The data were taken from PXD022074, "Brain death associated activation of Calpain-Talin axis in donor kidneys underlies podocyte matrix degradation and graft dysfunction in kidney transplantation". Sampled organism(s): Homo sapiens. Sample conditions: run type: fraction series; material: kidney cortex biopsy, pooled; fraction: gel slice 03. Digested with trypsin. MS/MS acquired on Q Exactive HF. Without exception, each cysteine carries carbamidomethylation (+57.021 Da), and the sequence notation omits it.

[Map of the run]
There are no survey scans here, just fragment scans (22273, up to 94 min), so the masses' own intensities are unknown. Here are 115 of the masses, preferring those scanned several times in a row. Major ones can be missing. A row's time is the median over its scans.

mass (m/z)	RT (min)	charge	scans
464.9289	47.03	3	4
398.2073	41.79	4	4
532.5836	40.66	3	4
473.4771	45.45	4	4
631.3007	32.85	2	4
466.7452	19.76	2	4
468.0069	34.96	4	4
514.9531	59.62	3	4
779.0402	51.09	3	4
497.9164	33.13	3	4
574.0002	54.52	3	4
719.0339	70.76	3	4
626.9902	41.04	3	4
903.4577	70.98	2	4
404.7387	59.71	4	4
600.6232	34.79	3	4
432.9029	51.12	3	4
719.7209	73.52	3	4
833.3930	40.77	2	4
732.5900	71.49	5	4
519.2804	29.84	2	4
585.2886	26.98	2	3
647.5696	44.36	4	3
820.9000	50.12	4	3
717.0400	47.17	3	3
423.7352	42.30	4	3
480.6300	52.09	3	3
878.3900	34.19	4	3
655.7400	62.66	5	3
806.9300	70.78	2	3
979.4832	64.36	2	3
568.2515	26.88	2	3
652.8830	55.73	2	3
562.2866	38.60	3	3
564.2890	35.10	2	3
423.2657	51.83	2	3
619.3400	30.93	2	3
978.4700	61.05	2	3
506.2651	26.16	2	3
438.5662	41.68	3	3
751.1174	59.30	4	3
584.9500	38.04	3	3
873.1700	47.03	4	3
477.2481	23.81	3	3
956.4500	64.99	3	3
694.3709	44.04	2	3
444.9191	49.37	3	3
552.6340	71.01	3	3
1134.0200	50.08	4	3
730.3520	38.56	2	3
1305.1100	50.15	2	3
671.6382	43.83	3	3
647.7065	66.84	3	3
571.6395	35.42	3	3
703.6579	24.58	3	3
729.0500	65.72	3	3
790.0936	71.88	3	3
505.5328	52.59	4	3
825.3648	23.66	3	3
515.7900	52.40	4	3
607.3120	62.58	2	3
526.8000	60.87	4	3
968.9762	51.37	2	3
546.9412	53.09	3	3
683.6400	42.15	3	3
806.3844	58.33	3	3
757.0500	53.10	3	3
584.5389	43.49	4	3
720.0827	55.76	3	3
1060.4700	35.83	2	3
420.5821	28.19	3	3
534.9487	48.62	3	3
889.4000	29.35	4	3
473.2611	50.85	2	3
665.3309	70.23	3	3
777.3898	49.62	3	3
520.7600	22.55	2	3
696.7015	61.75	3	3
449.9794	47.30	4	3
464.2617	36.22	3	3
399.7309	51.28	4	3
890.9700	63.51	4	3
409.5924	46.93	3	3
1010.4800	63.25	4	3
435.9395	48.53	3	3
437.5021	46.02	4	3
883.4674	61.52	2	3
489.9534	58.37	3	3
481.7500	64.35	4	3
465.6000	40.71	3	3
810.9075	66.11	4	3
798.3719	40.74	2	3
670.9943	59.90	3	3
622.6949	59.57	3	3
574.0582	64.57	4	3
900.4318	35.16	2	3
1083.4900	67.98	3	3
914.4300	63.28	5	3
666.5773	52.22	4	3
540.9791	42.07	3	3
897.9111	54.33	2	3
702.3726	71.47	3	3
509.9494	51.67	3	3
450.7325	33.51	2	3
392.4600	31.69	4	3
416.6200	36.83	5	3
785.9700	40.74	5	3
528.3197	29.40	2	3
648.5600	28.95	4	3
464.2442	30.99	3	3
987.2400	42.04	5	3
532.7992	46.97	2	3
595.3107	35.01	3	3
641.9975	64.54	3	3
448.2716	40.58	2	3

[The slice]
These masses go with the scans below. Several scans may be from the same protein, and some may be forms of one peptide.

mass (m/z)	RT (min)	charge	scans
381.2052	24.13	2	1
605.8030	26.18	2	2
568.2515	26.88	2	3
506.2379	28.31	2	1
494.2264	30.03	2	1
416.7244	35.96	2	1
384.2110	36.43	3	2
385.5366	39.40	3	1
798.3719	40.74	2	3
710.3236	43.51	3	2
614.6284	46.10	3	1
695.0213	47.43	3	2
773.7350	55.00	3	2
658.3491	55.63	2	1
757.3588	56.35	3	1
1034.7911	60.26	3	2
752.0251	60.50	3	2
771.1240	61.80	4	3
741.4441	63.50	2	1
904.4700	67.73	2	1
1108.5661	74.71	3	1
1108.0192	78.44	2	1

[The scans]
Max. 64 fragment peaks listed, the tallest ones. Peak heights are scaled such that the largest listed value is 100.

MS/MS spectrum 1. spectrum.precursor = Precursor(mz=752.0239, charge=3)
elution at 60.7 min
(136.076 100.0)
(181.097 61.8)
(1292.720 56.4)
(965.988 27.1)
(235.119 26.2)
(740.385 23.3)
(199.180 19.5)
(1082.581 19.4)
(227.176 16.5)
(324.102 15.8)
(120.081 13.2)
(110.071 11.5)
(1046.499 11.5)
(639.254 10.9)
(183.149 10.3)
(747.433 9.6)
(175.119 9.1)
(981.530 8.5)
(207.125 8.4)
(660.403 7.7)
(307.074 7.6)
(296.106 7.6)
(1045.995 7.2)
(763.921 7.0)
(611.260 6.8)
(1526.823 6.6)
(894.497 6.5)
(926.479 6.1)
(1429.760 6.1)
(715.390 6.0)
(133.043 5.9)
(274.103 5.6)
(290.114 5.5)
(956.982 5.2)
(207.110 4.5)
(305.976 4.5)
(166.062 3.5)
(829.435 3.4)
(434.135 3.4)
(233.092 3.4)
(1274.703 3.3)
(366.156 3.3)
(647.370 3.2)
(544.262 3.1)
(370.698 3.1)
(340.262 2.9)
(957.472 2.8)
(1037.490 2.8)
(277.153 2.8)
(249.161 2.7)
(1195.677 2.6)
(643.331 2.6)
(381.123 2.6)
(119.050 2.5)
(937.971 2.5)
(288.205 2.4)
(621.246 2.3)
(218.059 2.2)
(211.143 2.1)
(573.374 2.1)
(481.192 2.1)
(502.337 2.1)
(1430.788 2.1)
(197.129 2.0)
Labelled peaks: 175.119: y1 +R, 288.205: y2 +L, 502.337: y4 +LT, 573.374: y5 +A, 660.403: y6 +S, 747.433: y7 +S, 894.497: y8 +F, 981.530: y9 +S, 1082.581: y10 +T, 1195.677: y11 +I, 1292.720: y12 +P, 1429.760: y13 +H, 715.390: y13++, 1526.823: y14 +P, 763.921: y14++, 829.435: y15++ +M, 965.988: y18++ +GTD, 1045.995: y19++ +C, 324.102: b2 +YC, 381.123: b3 +G, 1274.703: y12-H2O, 956.982: y18-H2O++, 957.472: y18-NH3++, 1037.490: y19-NH3++, 296.106: a2, 183.149: internal-PI-CO, 207.125: internal-PH-CO, 211.143: internal-PI, 218.059: internal-CG, 235.119: internal-PH, 274.103: internal-GTD, 434.135: internal-CGTD, 110.071: imm(H), 120.081: imm(F), 133.043: imm(C(cam)), 136.076: imm(Y), 1046.499: y19++ iso1
Best candidate: YCGTDMPHPITSFSSALTLR (confident)
From: Cubilin (CUBN, O60494)

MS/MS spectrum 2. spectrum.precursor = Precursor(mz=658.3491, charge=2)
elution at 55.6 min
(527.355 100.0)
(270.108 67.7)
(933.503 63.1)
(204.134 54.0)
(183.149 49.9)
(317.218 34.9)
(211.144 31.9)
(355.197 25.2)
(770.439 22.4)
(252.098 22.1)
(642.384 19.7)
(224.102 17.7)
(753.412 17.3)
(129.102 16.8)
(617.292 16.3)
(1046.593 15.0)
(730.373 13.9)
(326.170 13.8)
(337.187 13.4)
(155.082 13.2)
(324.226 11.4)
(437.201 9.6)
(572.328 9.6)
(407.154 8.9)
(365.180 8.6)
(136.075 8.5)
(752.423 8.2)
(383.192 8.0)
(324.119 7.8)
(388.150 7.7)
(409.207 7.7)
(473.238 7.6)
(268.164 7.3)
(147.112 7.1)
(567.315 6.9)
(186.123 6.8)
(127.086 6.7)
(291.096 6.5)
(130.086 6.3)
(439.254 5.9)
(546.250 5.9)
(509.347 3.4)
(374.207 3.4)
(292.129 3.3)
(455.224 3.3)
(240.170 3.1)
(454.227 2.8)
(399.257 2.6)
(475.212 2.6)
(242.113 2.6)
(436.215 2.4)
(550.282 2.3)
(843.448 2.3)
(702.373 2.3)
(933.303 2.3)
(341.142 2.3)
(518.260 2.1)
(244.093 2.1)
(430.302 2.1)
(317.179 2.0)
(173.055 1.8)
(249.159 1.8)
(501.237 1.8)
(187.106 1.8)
Labelled peaks: 147.112: y1 +K, 204.134: y2 +G, 317.218: y3 +L, 430.302: y4 +L, 527.355: y5 +P, 642.384: y6 +D, 770.439: y7 +Q, 933.503: y8 +Y, 1046.593: y9 +L, 572.328: y10++ +P, 173.055: b2 +DG, 270.108: b3 +P, 383.192: b4 +L, 546.250: b5 +Y, 129.102: y1-H2O, 130.086: y1-NH3, 186.123: y2-H2O, 187.106: y2-NH3, 752.423: y7-H2O, 753.412: y7-NH3, 252.098: b3-H2O, 365.180: b4-H2O, 242.113: a3, 355.197: a4, 518.260: a5, 127.086: internal-GP-CO, 155.082: internal-GP, 183.149: internal-PL-CO, 211.144: internal-PL, 244.093: internal-QD, 268.164: internal-GPL, 292.129: internal-YQ, 324.226: internal-PLL, 326.170: internal-DPL, 341.142: internal-QDP, 374.207: internal-PLY, 407.154: internal-YQD, 439.254: internal-DPLL, 454.227: internal-QDPL, 617.292: internal-PLYQD, 136.075: imm(Y)
Best candidate: DGPLYQDPLLGK (confident)
From: Cubilin (CUBN, O60494)

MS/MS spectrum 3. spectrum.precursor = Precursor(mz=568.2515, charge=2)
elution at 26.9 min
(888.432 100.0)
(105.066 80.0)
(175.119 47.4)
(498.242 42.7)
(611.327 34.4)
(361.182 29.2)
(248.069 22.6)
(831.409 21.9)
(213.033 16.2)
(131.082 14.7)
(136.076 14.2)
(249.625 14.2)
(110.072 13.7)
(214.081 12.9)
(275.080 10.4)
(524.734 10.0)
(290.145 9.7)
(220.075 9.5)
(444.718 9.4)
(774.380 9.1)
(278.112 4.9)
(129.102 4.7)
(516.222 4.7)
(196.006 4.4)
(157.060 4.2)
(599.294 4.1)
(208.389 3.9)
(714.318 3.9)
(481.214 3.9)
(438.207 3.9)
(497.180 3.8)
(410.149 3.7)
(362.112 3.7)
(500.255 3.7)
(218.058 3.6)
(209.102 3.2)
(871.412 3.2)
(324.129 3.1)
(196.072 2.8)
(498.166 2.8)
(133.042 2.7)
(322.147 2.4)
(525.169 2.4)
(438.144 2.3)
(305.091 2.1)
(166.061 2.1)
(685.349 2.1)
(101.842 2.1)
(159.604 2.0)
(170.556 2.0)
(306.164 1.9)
Labelled peaks: 175.119: y1 +R, 290.145: y2 +D, 361.182: y3 +A, 498.242: y4 +H, 611.327: y5 +L, 306.164: y5++, 774.380: y6 +Y, 831.409: y7 +G, 888.432: y8 +G, 444.718: y8++, 524.734: y9++ +C, 248.069: b2 +SC, 305.091: b3 +G, 362.112: b4 +G, 525.169: b5 +Y, 481.214: y4-NH3, 871.412: y8-NH3, 516.222: y9-NH3++, 220.075: a2, 497.180: a5, 209.102: internal-HA, 218.058: internal-CG, 275.080: internal-CGG, 278.112: internal-GGY, 324.129: internal-HAD, 438.144: internal-CGGY, 110.072: imm(H), 133.042: imm(C(cam)), 136.076: imm(Y)
Best candidate: SCGGYLHADR (confident)
From: Cubilin (CUBN, O60494)

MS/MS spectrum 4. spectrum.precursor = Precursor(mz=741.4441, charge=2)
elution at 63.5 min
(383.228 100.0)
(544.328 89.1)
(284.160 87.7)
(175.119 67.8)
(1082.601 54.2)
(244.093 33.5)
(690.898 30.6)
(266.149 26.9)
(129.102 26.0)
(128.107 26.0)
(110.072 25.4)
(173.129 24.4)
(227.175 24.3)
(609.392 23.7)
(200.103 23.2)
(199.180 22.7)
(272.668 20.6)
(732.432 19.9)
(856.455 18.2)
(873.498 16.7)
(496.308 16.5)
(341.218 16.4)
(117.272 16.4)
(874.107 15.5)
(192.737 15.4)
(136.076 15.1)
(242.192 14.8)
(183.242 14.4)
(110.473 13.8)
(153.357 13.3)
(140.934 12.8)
Labelled peaks: 175.119: y1 +R, 544.328: y5, 873.498: y8 +LTD, 284.160: b2 +(ac)-LQ, 383.228: b3 +V, 496.308: b4 +L, 609.392: b5 +L, 856.455: y8-NH3, 266.149: b2-H2O, 128.107: a1, 732.432: precursor-H2O++, 199.180: internal-LL-CO, 227.175: internal-LL, 341.218: internal-QVL
Best candidate: (ac)-LQVLLLTDGVGRR (probable)
From: Cubilin (CUBN, O60494)

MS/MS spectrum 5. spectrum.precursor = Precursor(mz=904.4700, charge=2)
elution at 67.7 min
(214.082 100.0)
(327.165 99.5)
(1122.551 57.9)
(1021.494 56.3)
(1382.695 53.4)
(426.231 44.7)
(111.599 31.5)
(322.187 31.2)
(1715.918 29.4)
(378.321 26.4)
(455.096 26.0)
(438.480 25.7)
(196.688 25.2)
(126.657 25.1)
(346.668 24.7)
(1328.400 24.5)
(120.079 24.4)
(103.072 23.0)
Labelled peaks: 322.187: y2 +FR, 1021.494: y9, 1122.551: y10 +T, 1382.695: y12 +FL, 214.082: b2 +(ac)-GN, 327.165: b3 +L, 426.231: b4 +V, 120.079: imm(F)
Best candidate: (ac)-GNLVFLTGSAQNIEFR (possible)
From: Cubilin (CUBN, O60494), if the peptide is right

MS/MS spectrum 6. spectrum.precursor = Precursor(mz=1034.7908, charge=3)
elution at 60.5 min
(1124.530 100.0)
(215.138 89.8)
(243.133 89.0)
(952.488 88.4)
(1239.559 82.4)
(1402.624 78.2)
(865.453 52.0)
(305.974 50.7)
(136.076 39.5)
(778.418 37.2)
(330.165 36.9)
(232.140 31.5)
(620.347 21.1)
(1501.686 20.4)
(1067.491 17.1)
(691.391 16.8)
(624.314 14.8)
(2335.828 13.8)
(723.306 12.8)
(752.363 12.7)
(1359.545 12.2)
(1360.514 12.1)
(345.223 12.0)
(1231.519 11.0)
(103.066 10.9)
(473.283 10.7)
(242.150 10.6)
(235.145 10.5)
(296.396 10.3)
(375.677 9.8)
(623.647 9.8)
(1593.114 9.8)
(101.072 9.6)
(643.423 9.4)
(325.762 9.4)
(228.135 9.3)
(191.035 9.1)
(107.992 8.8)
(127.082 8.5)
Labelled peaks: 232.140: y2 +GR, 345.223: y3 +L, 473.283: y4 +Q, 620.347: y5 +F, 691.391: y6 +A, 778.418: y7 +S, 865.453: y8 +S, 952.488: y9 +S, 1124.530: y11 +GD, 1239.559: y12 +D, 1402.624: y13 +Y, 1501.686: y14 +V, 243.133: b2 +LE, 330.165: b3 +S, 1360.514: b11, 215.138: a2, 228.135: internal-QV, 242.150: internal-LQ, 624.314: internal-PHEFL, 101.072: imm(Q), 136.076: imm(Y)
Best candidate: LESMDNCPHEFLQVYDGDSSSAFQLGR (confident)
From: Cubilin (CUBN, O60494)

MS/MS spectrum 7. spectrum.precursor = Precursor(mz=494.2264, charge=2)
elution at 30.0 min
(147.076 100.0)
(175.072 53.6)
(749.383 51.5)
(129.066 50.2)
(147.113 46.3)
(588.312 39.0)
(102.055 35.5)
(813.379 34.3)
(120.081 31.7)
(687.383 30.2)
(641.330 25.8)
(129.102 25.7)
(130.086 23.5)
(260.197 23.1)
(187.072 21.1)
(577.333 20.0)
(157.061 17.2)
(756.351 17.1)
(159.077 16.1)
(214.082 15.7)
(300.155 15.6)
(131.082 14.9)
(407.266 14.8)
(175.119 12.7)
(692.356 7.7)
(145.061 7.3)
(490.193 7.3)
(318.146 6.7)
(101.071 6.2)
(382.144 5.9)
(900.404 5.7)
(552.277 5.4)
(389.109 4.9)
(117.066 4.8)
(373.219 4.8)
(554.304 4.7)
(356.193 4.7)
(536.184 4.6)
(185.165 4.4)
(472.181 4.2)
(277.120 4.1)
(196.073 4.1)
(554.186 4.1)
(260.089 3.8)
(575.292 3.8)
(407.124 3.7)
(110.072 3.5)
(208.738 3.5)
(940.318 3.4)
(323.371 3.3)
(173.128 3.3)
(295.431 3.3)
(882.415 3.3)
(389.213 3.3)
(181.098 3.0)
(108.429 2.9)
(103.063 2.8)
Labelled peaks: 147.113: y1 +K, 260.197: y2 +I, 407.266: y3 +F, 554.304: y4 +M(ox), 641.330: y5 +S, 756.351: y6 +D, 813.379: y7 +G, 900.404: y8 +S, 175.072: b2 +SS, 129.102: y1-H2O, 130.086: y1-NH3, 577.333: y5-CH4SO, 692.356: y6-CH4SO, 749.383: y7-CH4SO, 882.415: y8-H2O, 157.061: b2-H2O, 214.082: b3-H2O, 147.076: a2, 117.066: internal-SG-CO, 145.061: internal-SG, 260.089: internal-SGD, 382.144: internal-SM(ox)F, 407.124: internal-GDSM(ox), 120.081: imm(F)
Best candidate: SSGDSM(ox)FIK (confident)
From: Cubilin (CUBN, O60494)
Likely co-fragmented peptide: DALVSQPTR, charge 2, m/z 493.77; its peaks: 175.119: y1, 187.072: b2, 300.155: b3, 373.219: y3, 588.312: y5, 687.383: y6

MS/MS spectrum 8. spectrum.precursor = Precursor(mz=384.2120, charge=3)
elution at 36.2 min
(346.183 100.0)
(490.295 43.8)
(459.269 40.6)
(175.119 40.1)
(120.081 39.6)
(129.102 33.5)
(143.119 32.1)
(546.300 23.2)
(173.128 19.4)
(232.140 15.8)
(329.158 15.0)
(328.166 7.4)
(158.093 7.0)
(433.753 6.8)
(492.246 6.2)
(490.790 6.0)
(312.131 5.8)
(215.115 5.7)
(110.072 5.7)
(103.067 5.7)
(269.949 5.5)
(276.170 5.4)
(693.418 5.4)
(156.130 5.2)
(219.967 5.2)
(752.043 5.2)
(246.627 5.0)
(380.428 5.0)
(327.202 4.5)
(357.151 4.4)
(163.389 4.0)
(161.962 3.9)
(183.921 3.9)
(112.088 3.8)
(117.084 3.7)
Labelled peaks: 175.119: y1 +R, 232.140: y2 +G, 346.183: y3 +N, 459.269: y4 +I, 546.300: y5 +S, 276.170: b2 +FK, 492.246: b4 +TD, 246.627: b4++, 158.093: y1-NH3, 215.115: y2-NH3, 329.158: y3-NH3, 112.088: imm(R-NH3), 120.081: imm(F)
Best candidate: FKTDLSINGR (confident)
From: Cubilin (CUBN, O60494)

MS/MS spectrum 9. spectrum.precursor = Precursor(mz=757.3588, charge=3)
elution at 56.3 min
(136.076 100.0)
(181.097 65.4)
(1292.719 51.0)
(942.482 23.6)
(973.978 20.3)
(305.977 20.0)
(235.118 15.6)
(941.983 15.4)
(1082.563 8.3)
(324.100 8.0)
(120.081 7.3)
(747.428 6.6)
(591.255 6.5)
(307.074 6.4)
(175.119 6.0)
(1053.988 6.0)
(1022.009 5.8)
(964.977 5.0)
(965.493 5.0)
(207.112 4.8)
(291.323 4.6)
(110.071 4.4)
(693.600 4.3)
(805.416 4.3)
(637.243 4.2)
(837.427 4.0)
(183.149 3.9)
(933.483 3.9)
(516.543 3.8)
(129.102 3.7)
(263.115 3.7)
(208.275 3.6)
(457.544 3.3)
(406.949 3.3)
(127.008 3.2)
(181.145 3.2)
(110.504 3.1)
Relative to scan 1, the neutral mass is about 16.00 Da heavier. Recurring here: that scan's b2, y1, y7, y10 and y12. Moved by the same mass, divided by the ion's charge: that scan's y15++ to 837.427, y18++ to 973.978, y19++ to 1053.988.
Labelled peaks: 175.119: y1 +R, 747.428: y7, 1082.563: y10 +TSF, 1292.719: y12 +PI, 837.427: y15++ +M(ox)PH, 973.978: y18++ +GTD, 1053.988: y19++ +C, 324.100: b2 +YC, 941.983: y18-CH4SO++, 964.977: y18-H2O++, 235.118: internal-PH, 110.071: imm(H), 120.081: imm(F), 136.076: imm(Y), 942.482: y18-CH4SO++ iso1
Best candidate: YCGTDM(ox)PHPITSFSSALTLR (probable)
From: Cubilin (CUBN, O60494)

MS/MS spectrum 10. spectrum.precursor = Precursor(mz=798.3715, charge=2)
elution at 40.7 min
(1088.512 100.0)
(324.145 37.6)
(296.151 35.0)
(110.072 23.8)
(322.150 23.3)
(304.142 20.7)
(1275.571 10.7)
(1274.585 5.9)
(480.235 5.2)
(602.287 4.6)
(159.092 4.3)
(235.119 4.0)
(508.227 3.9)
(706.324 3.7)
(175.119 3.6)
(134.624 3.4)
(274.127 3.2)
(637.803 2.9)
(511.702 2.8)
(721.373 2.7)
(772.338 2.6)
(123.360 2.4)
Labelled peaks: 175.119: y1 +R, 602.287: y5, 1088.512: y9, 1274.585: y10 +W, 637.803: y10++, 706.324: y11++ +H, 322.150: b3 +SPH, 508.227: b4 +W, 304.142: b3-H2O, 480.235: a4, 235.119: internal-PH, 296.151: internal-HW-CO, 324.145: internal-HW, 110.072: imm(H), 159.092: imm(W)
Best candidate: SPHWPQNFPENSR (probable)
From: Cubilin (CUBN, O60494)

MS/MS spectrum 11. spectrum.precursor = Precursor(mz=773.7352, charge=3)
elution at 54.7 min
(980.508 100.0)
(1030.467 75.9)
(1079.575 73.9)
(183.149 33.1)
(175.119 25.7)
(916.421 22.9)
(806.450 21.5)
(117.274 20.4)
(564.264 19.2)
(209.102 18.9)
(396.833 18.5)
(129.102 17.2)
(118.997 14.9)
Labelled peaks: 175.119: y1 +R, 806.450: y7, 980.508: y9 +SS, 1079.575: y10 +V, 916.421: b8, 1030.467: b9 +N, 564.264: b10++ +P
Best candidate: TCGREQLANPIVSSGNSLFLR (probable)
From: Cubilin (CUBN, O60494)

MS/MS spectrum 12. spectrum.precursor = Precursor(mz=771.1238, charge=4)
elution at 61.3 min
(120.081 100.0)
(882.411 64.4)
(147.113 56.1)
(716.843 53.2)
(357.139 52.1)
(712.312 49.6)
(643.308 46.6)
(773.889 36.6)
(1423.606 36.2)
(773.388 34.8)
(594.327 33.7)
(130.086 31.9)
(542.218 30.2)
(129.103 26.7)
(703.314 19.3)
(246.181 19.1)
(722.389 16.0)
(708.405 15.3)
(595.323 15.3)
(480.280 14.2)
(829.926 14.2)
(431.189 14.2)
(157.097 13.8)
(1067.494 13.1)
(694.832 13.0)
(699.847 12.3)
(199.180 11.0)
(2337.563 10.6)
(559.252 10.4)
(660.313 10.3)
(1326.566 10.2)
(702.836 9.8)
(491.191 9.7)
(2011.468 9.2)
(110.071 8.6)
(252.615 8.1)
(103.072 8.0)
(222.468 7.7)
Labelled peaks: 147.113: y1 +K, 246.181: y2 +V, 480.280: y4 +SF, 594.327: y5 +N, 722.389: y6 +Q, 882.411: y7 +C, 1067.494: y9 +GQ, 1326.566: y12 +SGD, 1423.606: y13 +P, 712.312: y13++, 595.323: b5, 708.405: b6 +I, 643.308: b11++, 716.843: b12++ +F, 773.388: b13++ +L, 829.926: b14++ +I, 129.103: y1-H2O, 130.086: y1-NH3, 703.314: y13-H2O++, 357.139: internal-PSGD, 491.191: internal-FDNN, 542.218: internal-PSGDGQ, 110.071: imm(H), 120.081: imm(F), 773.889: b13++ iso1
Best candidate: SKHLEISFDNNFLIPSGDGQCQNSFVK (confident)
From: Cubilin (CUBN, O60494)

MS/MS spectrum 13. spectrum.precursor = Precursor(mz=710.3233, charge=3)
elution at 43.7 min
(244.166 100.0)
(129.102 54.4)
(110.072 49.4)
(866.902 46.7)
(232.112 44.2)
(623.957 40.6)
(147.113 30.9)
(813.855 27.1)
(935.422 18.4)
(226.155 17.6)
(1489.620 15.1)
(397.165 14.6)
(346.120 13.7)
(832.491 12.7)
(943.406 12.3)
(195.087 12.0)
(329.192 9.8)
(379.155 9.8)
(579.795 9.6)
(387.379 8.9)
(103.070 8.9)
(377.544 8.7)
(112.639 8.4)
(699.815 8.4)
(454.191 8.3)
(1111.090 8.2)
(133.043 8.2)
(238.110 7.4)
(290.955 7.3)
Labelled peaks: 147.113: y1 +K, 244.166: y2 +P, 579.795: y10++, 866.902: y15++, 935.422: y16++ +H, 623.957: y16+++, 397.165: b3 +CVH, 454.191: b4 +G, 943.406: b16++, 129.102: y1-H2O, 226.155: y2-H2O, 379.155: b3-H2O, 133.043: a1, 232.112: a2, 195.087: internal-HG, 110.072: imm(H)
Best candidate: CVHGICEDLMREQAGEPK (probable)
From: Cubilin (CUBN, O60494)

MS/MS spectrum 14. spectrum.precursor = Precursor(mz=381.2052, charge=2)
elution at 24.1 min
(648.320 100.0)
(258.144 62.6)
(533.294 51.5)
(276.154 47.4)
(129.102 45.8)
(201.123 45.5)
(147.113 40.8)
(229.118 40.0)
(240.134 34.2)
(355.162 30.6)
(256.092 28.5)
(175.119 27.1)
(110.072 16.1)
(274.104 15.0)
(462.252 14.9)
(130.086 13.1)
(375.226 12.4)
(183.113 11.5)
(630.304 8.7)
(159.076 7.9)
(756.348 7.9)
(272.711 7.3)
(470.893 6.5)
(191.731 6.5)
Labelled peaks: 147.113: y1 +K, 276.154: y2 +E, 375.226: y3 +V, 462.252: y4 +S, 533.294: y5 +A, 648.320: y6 +D, 229.118: b2 +ID, 129.102: y1-H2O, 130.086: y1-NH3, 258.144: y2-H2O, 630.304: y6-H2O, 201.123: a2, 159.076: internal-AS, 256.092: internal-DAS-H2O, 274.104: internal-DAS
Best candidate: IDASVEK (confident)
From: Cubilin (CUBN, O60494)

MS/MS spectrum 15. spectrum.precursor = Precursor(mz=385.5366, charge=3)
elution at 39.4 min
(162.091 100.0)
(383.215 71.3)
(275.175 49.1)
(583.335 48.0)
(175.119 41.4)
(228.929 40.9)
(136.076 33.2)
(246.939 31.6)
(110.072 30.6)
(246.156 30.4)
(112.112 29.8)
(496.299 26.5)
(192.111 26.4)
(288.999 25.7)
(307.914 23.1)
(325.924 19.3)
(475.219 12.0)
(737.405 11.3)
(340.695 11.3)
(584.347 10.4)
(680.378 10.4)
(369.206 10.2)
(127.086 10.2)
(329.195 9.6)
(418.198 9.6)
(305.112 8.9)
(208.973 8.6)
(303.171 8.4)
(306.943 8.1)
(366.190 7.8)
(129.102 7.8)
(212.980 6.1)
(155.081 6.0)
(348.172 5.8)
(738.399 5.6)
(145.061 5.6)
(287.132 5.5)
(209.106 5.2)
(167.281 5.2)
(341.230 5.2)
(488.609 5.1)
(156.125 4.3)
Labelled peaks: 175.119: y1 +R, 246.156: y2 +A, 383.215: y3 +H, 192.111: y3++, 496.299: y4 +I, 583.335: y5 +S, 680.378: y6 +P, 340.695: y6++, 737.405: y7 +G, 369.206: y7++, 303.171: b2 +(+26)-IY, 418.198: b3 +D, 475.219: b4 +G, 366.190: y3-NH3, 112.112: a1, 275.175: a2, 127.086: internal-GP-CO, 155.081: internal-GP, 110.072: imm(H), 136.076: imm(Y)
Best candidate: (+26)-IYDGPSIHAR (probable)
From: Cubilin (CUBN, O60494)

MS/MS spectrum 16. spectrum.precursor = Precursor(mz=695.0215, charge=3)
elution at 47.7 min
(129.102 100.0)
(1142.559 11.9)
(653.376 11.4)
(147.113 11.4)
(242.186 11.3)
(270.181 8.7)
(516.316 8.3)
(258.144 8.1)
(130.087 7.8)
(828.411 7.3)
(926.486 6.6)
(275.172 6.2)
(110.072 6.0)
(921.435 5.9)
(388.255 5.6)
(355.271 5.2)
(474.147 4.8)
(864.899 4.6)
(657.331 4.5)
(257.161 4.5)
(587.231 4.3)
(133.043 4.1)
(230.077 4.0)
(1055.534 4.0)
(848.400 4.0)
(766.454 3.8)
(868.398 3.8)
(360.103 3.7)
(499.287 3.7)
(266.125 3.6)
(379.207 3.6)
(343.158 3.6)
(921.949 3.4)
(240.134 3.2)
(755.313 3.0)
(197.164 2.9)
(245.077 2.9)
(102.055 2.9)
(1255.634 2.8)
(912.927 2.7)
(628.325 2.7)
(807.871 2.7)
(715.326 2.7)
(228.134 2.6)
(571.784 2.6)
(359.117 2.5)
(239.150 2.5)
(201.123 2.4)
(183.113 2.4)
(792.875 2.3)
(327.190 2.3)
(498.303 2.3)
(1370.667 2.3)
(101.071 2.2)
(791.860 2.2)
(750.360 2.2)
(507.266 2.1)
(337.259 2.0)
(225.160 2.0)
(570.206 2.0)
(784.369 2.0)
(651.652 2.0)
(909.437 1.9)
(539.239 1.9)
Labelled peaks: 147.113: y1 +K, 275.172: y2 +Q, 388.255: y3 +I, 516.316: y4 +Q, 653.376: y5 +H, 327.190: y5++, 766.454: y6 +L, 926.486: y7 +C, 1055.534: y8 +E, 1142.559: y9 +S, 571.784: y9++, 1255.634: y10 +L, 628.325: y10++, 1370.667: y11 +D, 750.360: y12++ +E, 807.871: y13++ +D, 864.899: y14++ +N, 921.435: y15++ +L, 242.186: b2 +IK, 355.271: b3 +L, 828.411: b7, 784.369: b13++, 848.400: b14++ +Q, 129.102: y1-H2O, 130.087: y1-NH3, 257.161: y2-H2O, 258.144: y2-NH3, 498.303: y4-H2O, 499.287: y4-NH3, 912.927: y15-NH3++, 225.160: b2-NH3, 337.259: b3-H2O, 183.113: internal-LS-H2O, 201.123: internal-LS, 228.134: internal-LN, 230.077: internal-ND, 245.077: internal-DE, 266.125: internal-HQ, 343.158: internal-LND, 359.117: internal-NDE, 360.103: internal-DED, 379.207: internal-LHQ, 474.147: internal-NDED, 507.266: internal-HQIQ, 539.239: internal-CLHQ, 101.071: imm(Q), 102.055: imm(E), 110.072: imm(H), 133.043: imm(C(cam))
Best candidate: IKLNDEDLSECLHQIQK (confident)
From: Cubilin (CUBN, O60494)

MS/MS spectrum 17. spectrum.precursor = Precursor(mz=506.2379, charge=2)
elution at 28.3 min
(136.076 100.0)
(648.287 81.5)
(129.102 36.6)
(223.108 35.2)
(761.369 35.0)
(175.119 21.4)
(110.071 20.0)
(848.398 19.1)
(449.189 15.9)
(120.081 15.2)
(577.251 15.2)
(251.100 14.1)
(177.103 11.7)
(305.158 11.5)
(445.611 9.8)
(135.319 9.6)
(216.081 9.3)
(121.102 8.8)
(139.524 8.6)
Labelled peaks: 175.119: y1 +R, 449.189: y4 +CGG, 577.251: y5 +Q, 648.287: y6 +A, 761.369: y7 +I, 848.398: y8 +S, 251.100: b2 +YS, 223.108: a2, 136.076: imm(Y)
Best candidate: YSIAQCGGR (confident)
From: Cubilin (CUBN, O60494)

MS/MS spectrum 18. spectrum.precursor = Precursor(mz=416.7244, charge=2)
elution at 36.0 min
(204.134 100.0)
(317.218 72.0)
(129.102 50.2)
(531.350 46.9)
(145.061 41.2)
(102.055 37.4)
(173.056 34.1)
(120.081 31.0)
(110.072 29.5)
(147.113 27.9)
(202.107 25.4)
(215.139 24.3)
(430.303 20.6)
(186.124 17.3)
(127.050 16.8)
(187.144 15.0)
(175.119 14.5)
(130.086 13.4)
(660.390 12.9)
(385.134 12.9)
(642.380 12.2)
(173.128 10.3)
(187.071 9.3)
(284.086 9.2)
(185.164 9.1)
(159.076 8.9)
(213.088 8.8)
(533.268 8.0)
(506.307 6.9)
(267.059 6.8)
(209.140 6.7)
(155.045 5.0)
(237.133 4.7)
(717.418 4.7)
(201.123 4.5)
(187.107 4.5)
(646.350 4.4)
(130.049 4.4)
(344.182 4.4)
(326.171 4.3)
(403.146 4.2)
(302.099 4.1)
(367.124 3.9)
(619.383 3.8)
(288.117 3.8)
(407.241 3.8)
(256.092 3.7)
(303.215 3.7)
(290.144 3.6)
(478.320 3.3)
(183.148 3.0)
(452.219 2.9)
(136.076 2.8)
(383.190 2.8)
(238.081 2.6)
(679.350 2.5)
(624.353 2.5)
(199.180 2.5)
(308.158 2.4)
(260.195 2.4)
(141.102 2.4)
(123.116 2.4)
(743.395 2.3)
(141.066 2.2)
Labelled peaks: 147.113: y1 +K, 204.134: y2 +G, 317.218: y3 +L, 430.303: y4 +L, 531.350: y5 +T, 660.390: y6 +E, 717.418: y7 +G, 173.056: b2 +DG, 302.099: b3 +E, 403.146: b4 +T, 129.102: y1-H2O, 130.086: y1-NH3, 186.124: y2-H2O, 187.107: y2-NH3, 642.380: y6-H2O, 155.045: b2-H2O, 284.086: b3-H2O, 385.134: b4-H2O, 145.061: a2, 159.076: internal-GE-CO, 187.071: internal-GE, 187.144: internal-TL-CO, 215.139: internal-TL, 288.117: internal-GET, 326.171: internal-ETL-H2O, 344.182: internal-ETL, 102.055: imm(E)
Best candidate: DGETLLGK (confident)
From: Cubilin (CUBN, O60494)

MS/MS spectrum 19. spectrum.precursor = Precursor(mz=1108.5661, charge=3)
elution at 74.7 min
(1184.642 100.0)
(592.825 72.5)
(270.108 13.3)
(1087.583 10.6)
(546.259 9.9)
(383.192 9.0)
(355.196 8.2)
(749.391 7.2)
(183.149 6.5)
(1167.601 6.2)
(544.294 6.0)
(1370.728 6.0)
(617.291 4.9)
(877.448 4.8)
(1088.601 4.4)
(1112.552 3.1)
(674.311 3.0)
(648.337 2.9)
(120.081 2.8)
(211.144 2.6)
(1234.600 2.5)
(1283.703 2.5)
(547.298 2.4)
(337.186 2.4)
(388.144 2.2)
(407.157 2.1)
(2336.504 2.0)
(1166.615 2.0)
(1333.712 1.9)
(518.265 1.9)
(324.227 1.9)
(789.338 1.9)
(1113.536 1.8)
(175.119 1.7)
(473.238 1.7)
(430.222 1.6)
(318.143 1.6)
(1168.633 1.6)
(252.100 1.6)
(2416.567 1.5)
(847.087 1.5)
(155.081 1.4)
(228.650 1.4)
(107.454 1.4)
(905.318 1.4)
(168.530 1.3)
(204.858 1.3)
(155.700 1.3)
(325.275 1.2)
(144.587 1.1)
Relative to scan 2, the neutral mass is about 2007.99 Da heavier. Recurring here: that scan's b3, b4 and b5.
Labelled peaks: 175.119: y1 +R, 547.298: y5, 648.337: y6 +T, 749.391: y7 +T, 877.448: y8 +Q, 1087.583: y10 +PL, 544.294: y10++, 1184.642: y11 +P, 592.825: y11++, 1283.703: y12 +V, 1370.728: y13 +S, 270.108: b3 +DGP, 383.192: b4 +L, 546.259: b5 +Y, 674.311: b6 +Q, 789.338: b7 +D, 1112.552: b10 +PLL, 430.222: y8-H2O++, 1166.615: y11-H2O, 1167.601: y11-NH3, 252.100: b3-H2O, 355.196: a4, 155.081: internal-GP, 183.149: internal-PL-CO, 211.144: internal-PL, 324.227: internal-PLL, 407.157: internal-YQD, 617.291: internal-PLYQD, 120.081: imm(F)
Best candidate: DGPLYQDPLLGKFCTTFSVPPLQTTGPFAR (confident)
From: Cubilin (CUBN, O60494)

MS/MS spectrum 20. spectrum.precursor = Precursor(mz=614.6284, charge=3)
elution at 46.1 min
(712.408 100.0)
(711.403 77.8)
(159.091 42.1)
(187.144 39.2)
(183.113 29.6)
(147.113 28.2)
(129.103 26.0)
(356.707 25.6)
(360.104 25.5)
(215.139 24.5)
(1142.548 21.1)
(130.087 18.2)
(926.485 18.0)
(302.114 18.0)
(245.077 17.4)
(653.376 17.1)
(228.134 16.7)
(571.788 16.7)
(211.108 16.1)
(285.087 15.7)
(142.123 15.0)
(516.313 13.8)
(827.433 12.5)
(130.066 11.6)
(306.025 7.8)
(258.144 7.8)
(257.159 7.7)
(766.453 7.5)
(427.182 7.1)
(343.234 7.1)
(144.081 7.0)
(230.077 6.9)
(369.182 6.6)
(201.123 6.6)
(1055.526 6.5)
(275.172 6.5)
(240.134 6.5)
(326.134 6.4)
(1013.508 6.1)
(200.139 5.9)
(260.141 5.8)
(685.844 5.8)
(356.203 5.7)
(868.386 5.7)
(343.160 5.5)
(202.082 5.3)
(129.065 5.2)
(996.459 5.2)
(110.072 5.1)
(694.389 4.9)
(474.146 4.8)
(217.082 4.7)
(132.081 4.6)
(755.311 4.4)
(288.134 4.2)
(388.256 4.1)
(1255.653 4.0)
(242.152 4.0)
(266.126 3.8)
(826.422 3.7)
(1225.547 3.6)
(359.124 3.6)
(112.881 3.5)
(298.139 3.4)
Against scan 16, this peptide measures about 241.18 Da lighter. The peaks in common include that scan's y4, y5, y6, y7, y8, y9, y9++ and y10.
Labelled peaks: 147.113: y1 +K, 275.172: y2 +Q, 388.256: y3 +I, 516.313: y4 +Q, 653.376: y5 +H, 766.453: y6 +L, 926.485: y7 +C, 1055.526: y8 +E, 1142.548: y9 +S, 571.788: y9++, 1255.653: y10 +L, 685.844: y11++ +D, 228.134: b2 +LN, 343.160: b3 +D, 129.103: y1-H2O, 130.087: y1-NH3, 257.159: y2-H2O, 258.144: y2-NH3, 211.108: b2-NH3, 326.134: b3-NH3, 200.139: a2, 360.104: internal-DED, 474.146: internal-NDED, 110.072: imm(H)
Best candidate: LNDEDLSECLHQIQK (confident)
From: Cubilin (CUBN, O60494)

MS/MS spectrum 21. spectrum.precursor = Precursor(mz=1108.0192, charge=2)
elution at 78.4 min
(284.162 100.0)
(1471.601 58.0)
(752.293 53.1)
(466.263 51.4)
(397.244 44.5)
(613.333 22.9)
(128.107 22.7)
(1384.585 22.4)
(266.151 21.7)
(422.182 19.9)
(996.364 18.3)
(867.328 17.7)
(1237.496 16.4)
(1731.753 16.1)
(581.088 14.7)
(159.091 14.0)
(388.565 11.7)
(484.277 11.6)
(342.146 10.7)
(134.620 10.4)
Labelled peaks: 422.182: y3 +CSR, 752.293: y6 +SQD, 867.328: y7 +D, 996.364: y8 +E, 1237.496: y10 +QL, 1384.585: y11 +F, 1471.601: y12 +S, 1731.753: y14 +FI, 284.162: b2 +(ac)-LQ, 397.244: b3 +L, 484.277: b4 +S, 266.151: b2-H2O, 466.263: b4-H2O, 613.333: b5-H2O, 128.107: a1
Best candidate: (ac)-LQLSFISFQLEDSQDCSR (probable)
From: Cubilin (CUBN, O60494)

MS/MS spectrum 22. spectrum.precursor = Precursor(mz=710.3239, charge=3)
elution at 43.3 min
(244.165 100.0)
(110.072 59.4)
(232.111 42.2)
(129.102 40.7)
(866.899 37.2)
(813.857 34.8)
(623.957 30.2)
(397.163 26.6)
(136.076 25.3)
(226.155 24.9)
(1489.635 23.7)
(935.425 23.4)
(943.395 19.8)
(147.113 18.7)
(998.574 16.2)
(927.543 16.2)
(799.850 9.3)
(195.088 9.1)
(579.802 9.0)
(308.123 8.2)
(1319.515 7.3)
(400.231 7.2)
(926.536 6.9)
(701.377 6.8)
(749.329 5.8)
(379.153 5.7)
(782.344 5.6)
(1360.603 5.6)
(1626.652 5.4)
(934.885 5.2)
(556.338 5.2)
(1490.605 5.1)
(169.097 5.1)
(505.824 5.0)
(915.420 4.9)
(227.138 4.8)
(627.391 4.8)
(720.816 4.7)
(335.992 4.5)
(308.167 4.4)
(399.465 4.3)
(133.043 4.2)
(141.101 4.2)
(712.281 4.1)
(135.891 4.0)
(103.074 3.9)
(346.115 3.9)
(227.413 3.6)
The same precursor as scan 13 and at about the same time. Shared peaks include that scan's b3, b16++, y1, y2, y10++, y15++, y16++ and y16+++.
Labelled peaks: 147.113: y1 +K, 244.165: y2 +P, 579.802: y10++, 866.899: y15++, 935.425: y16++ +H, 623.957: y16+++, 397.163: b3 +CVH, 943.395: b16++, 129.102: y1-H2O, 226.155: y2-H2O, 227.138: y2-NH3, 379.153: b3-H2O, 934.885: b16-NH3++, 133.043: a1, 232.111: a2, 195.088: internal-HG, 110.072: imm(H)
Best candidate: CVHGICEDLMREQAGEPK (probable)
From: Cubilin (CUBN, O60494)

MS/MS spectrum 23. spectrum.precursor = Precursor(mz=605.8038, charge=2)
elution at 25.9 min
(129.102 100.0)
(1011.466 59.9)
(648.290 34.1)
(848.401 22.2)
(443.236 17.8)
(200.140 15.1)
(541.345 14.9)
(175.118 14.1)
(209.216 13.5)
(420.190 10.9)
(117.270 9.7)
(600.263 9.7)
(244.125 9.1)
Against scan 17, the neutral mass is about 199.13 Da heavier. Shared peaks include that scan's y1, y6 and y8.
Labelled peaks: 175.118: y1 +R, 648.290: y6, 848.401: y8 +SI, 1011.466: y9 +Y, 200.140: b2 +AK
Best candidate: AKYSIAQCGGR (probable)
From: Cubilin (CUBN, O60494)

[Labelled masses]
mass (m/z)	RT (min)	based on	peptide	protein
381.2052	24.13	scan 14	IDASVEK	CUBN
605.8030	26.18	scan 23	AKYSIAQCGGR	CUBN
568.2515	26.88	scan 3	SCGGYLHADR	CUBN
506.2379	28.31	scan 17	YSIAQCGGR	CUBN
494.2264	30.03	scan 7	SSGDSM(ox)FIK	CUBN
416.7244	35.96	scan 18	DGETLLGK	CUBN
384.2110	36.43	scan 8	FKTDLSINGR	CUBN
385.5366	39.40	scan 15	(+26)-IYDGPSIHAR	CUBN
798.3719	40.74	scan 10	SPHWPQNFPENSR	CUBN
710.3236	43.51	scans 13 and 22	CVHGICEDLMREQAGEPK	CUBN
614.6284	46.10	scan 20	LNDEDLSECLHQIQK	CUBN
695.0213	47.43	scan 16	IKLNDEDLSECLHQIQK	CUBN
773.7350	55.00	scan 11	TCGREQLANPIVSSGNSLFLR	CUBN
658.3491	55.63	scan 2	DGPLYQDPLLGK	CUBN
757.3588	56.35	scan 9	YCGTDM(ox)PHPITSFSSALTLR	CUBN
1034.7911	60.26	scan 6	LESMDNCPHEFLQVYDGDSSSAFQLGR	CUBN
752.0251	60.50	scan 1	YCGTDMPHPITSFSSALTLR	CUBN
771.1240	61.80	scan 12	SKHLEISFDNNFLIPSGDGQCQNSFVK	CUBN
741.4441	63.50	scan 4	(ac)-LQVLLLTDGVGRR	CUBN
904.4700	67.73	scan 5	(ac)-GNLVFLTGSAQNIEFR (only a guess)	CUBN, if the peptide is right
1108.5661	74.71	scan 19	DGPLYQDPLLGKFCTTFSVPPLQTTGPFAR	CUBN
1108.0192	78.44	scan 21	(ac)-LQLSFISFQLEDSQDCSR	CUBN

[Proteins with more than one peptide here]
- Scans 1, 2, 3, 4, 6, 7, 8, 9, 10, 11, 12, 13, 14, 15, 16, 17, 18, 19, 20, 21, 22 and 23: 20 peptides of Cubilin (CUBN, O60494). These scans cover residues 71-87, 225-242, 521-547, 652-681, 770-777, 800-806, 1250-1258, 1366-1378, 1488-1497, 1580-1600, 1696-1715, 1776-1793, 1912-1921, 2091-2100, 2329-2339, 2818-2830 and 2840-2866 of its 3623 residues. Scan 5 may belong here too.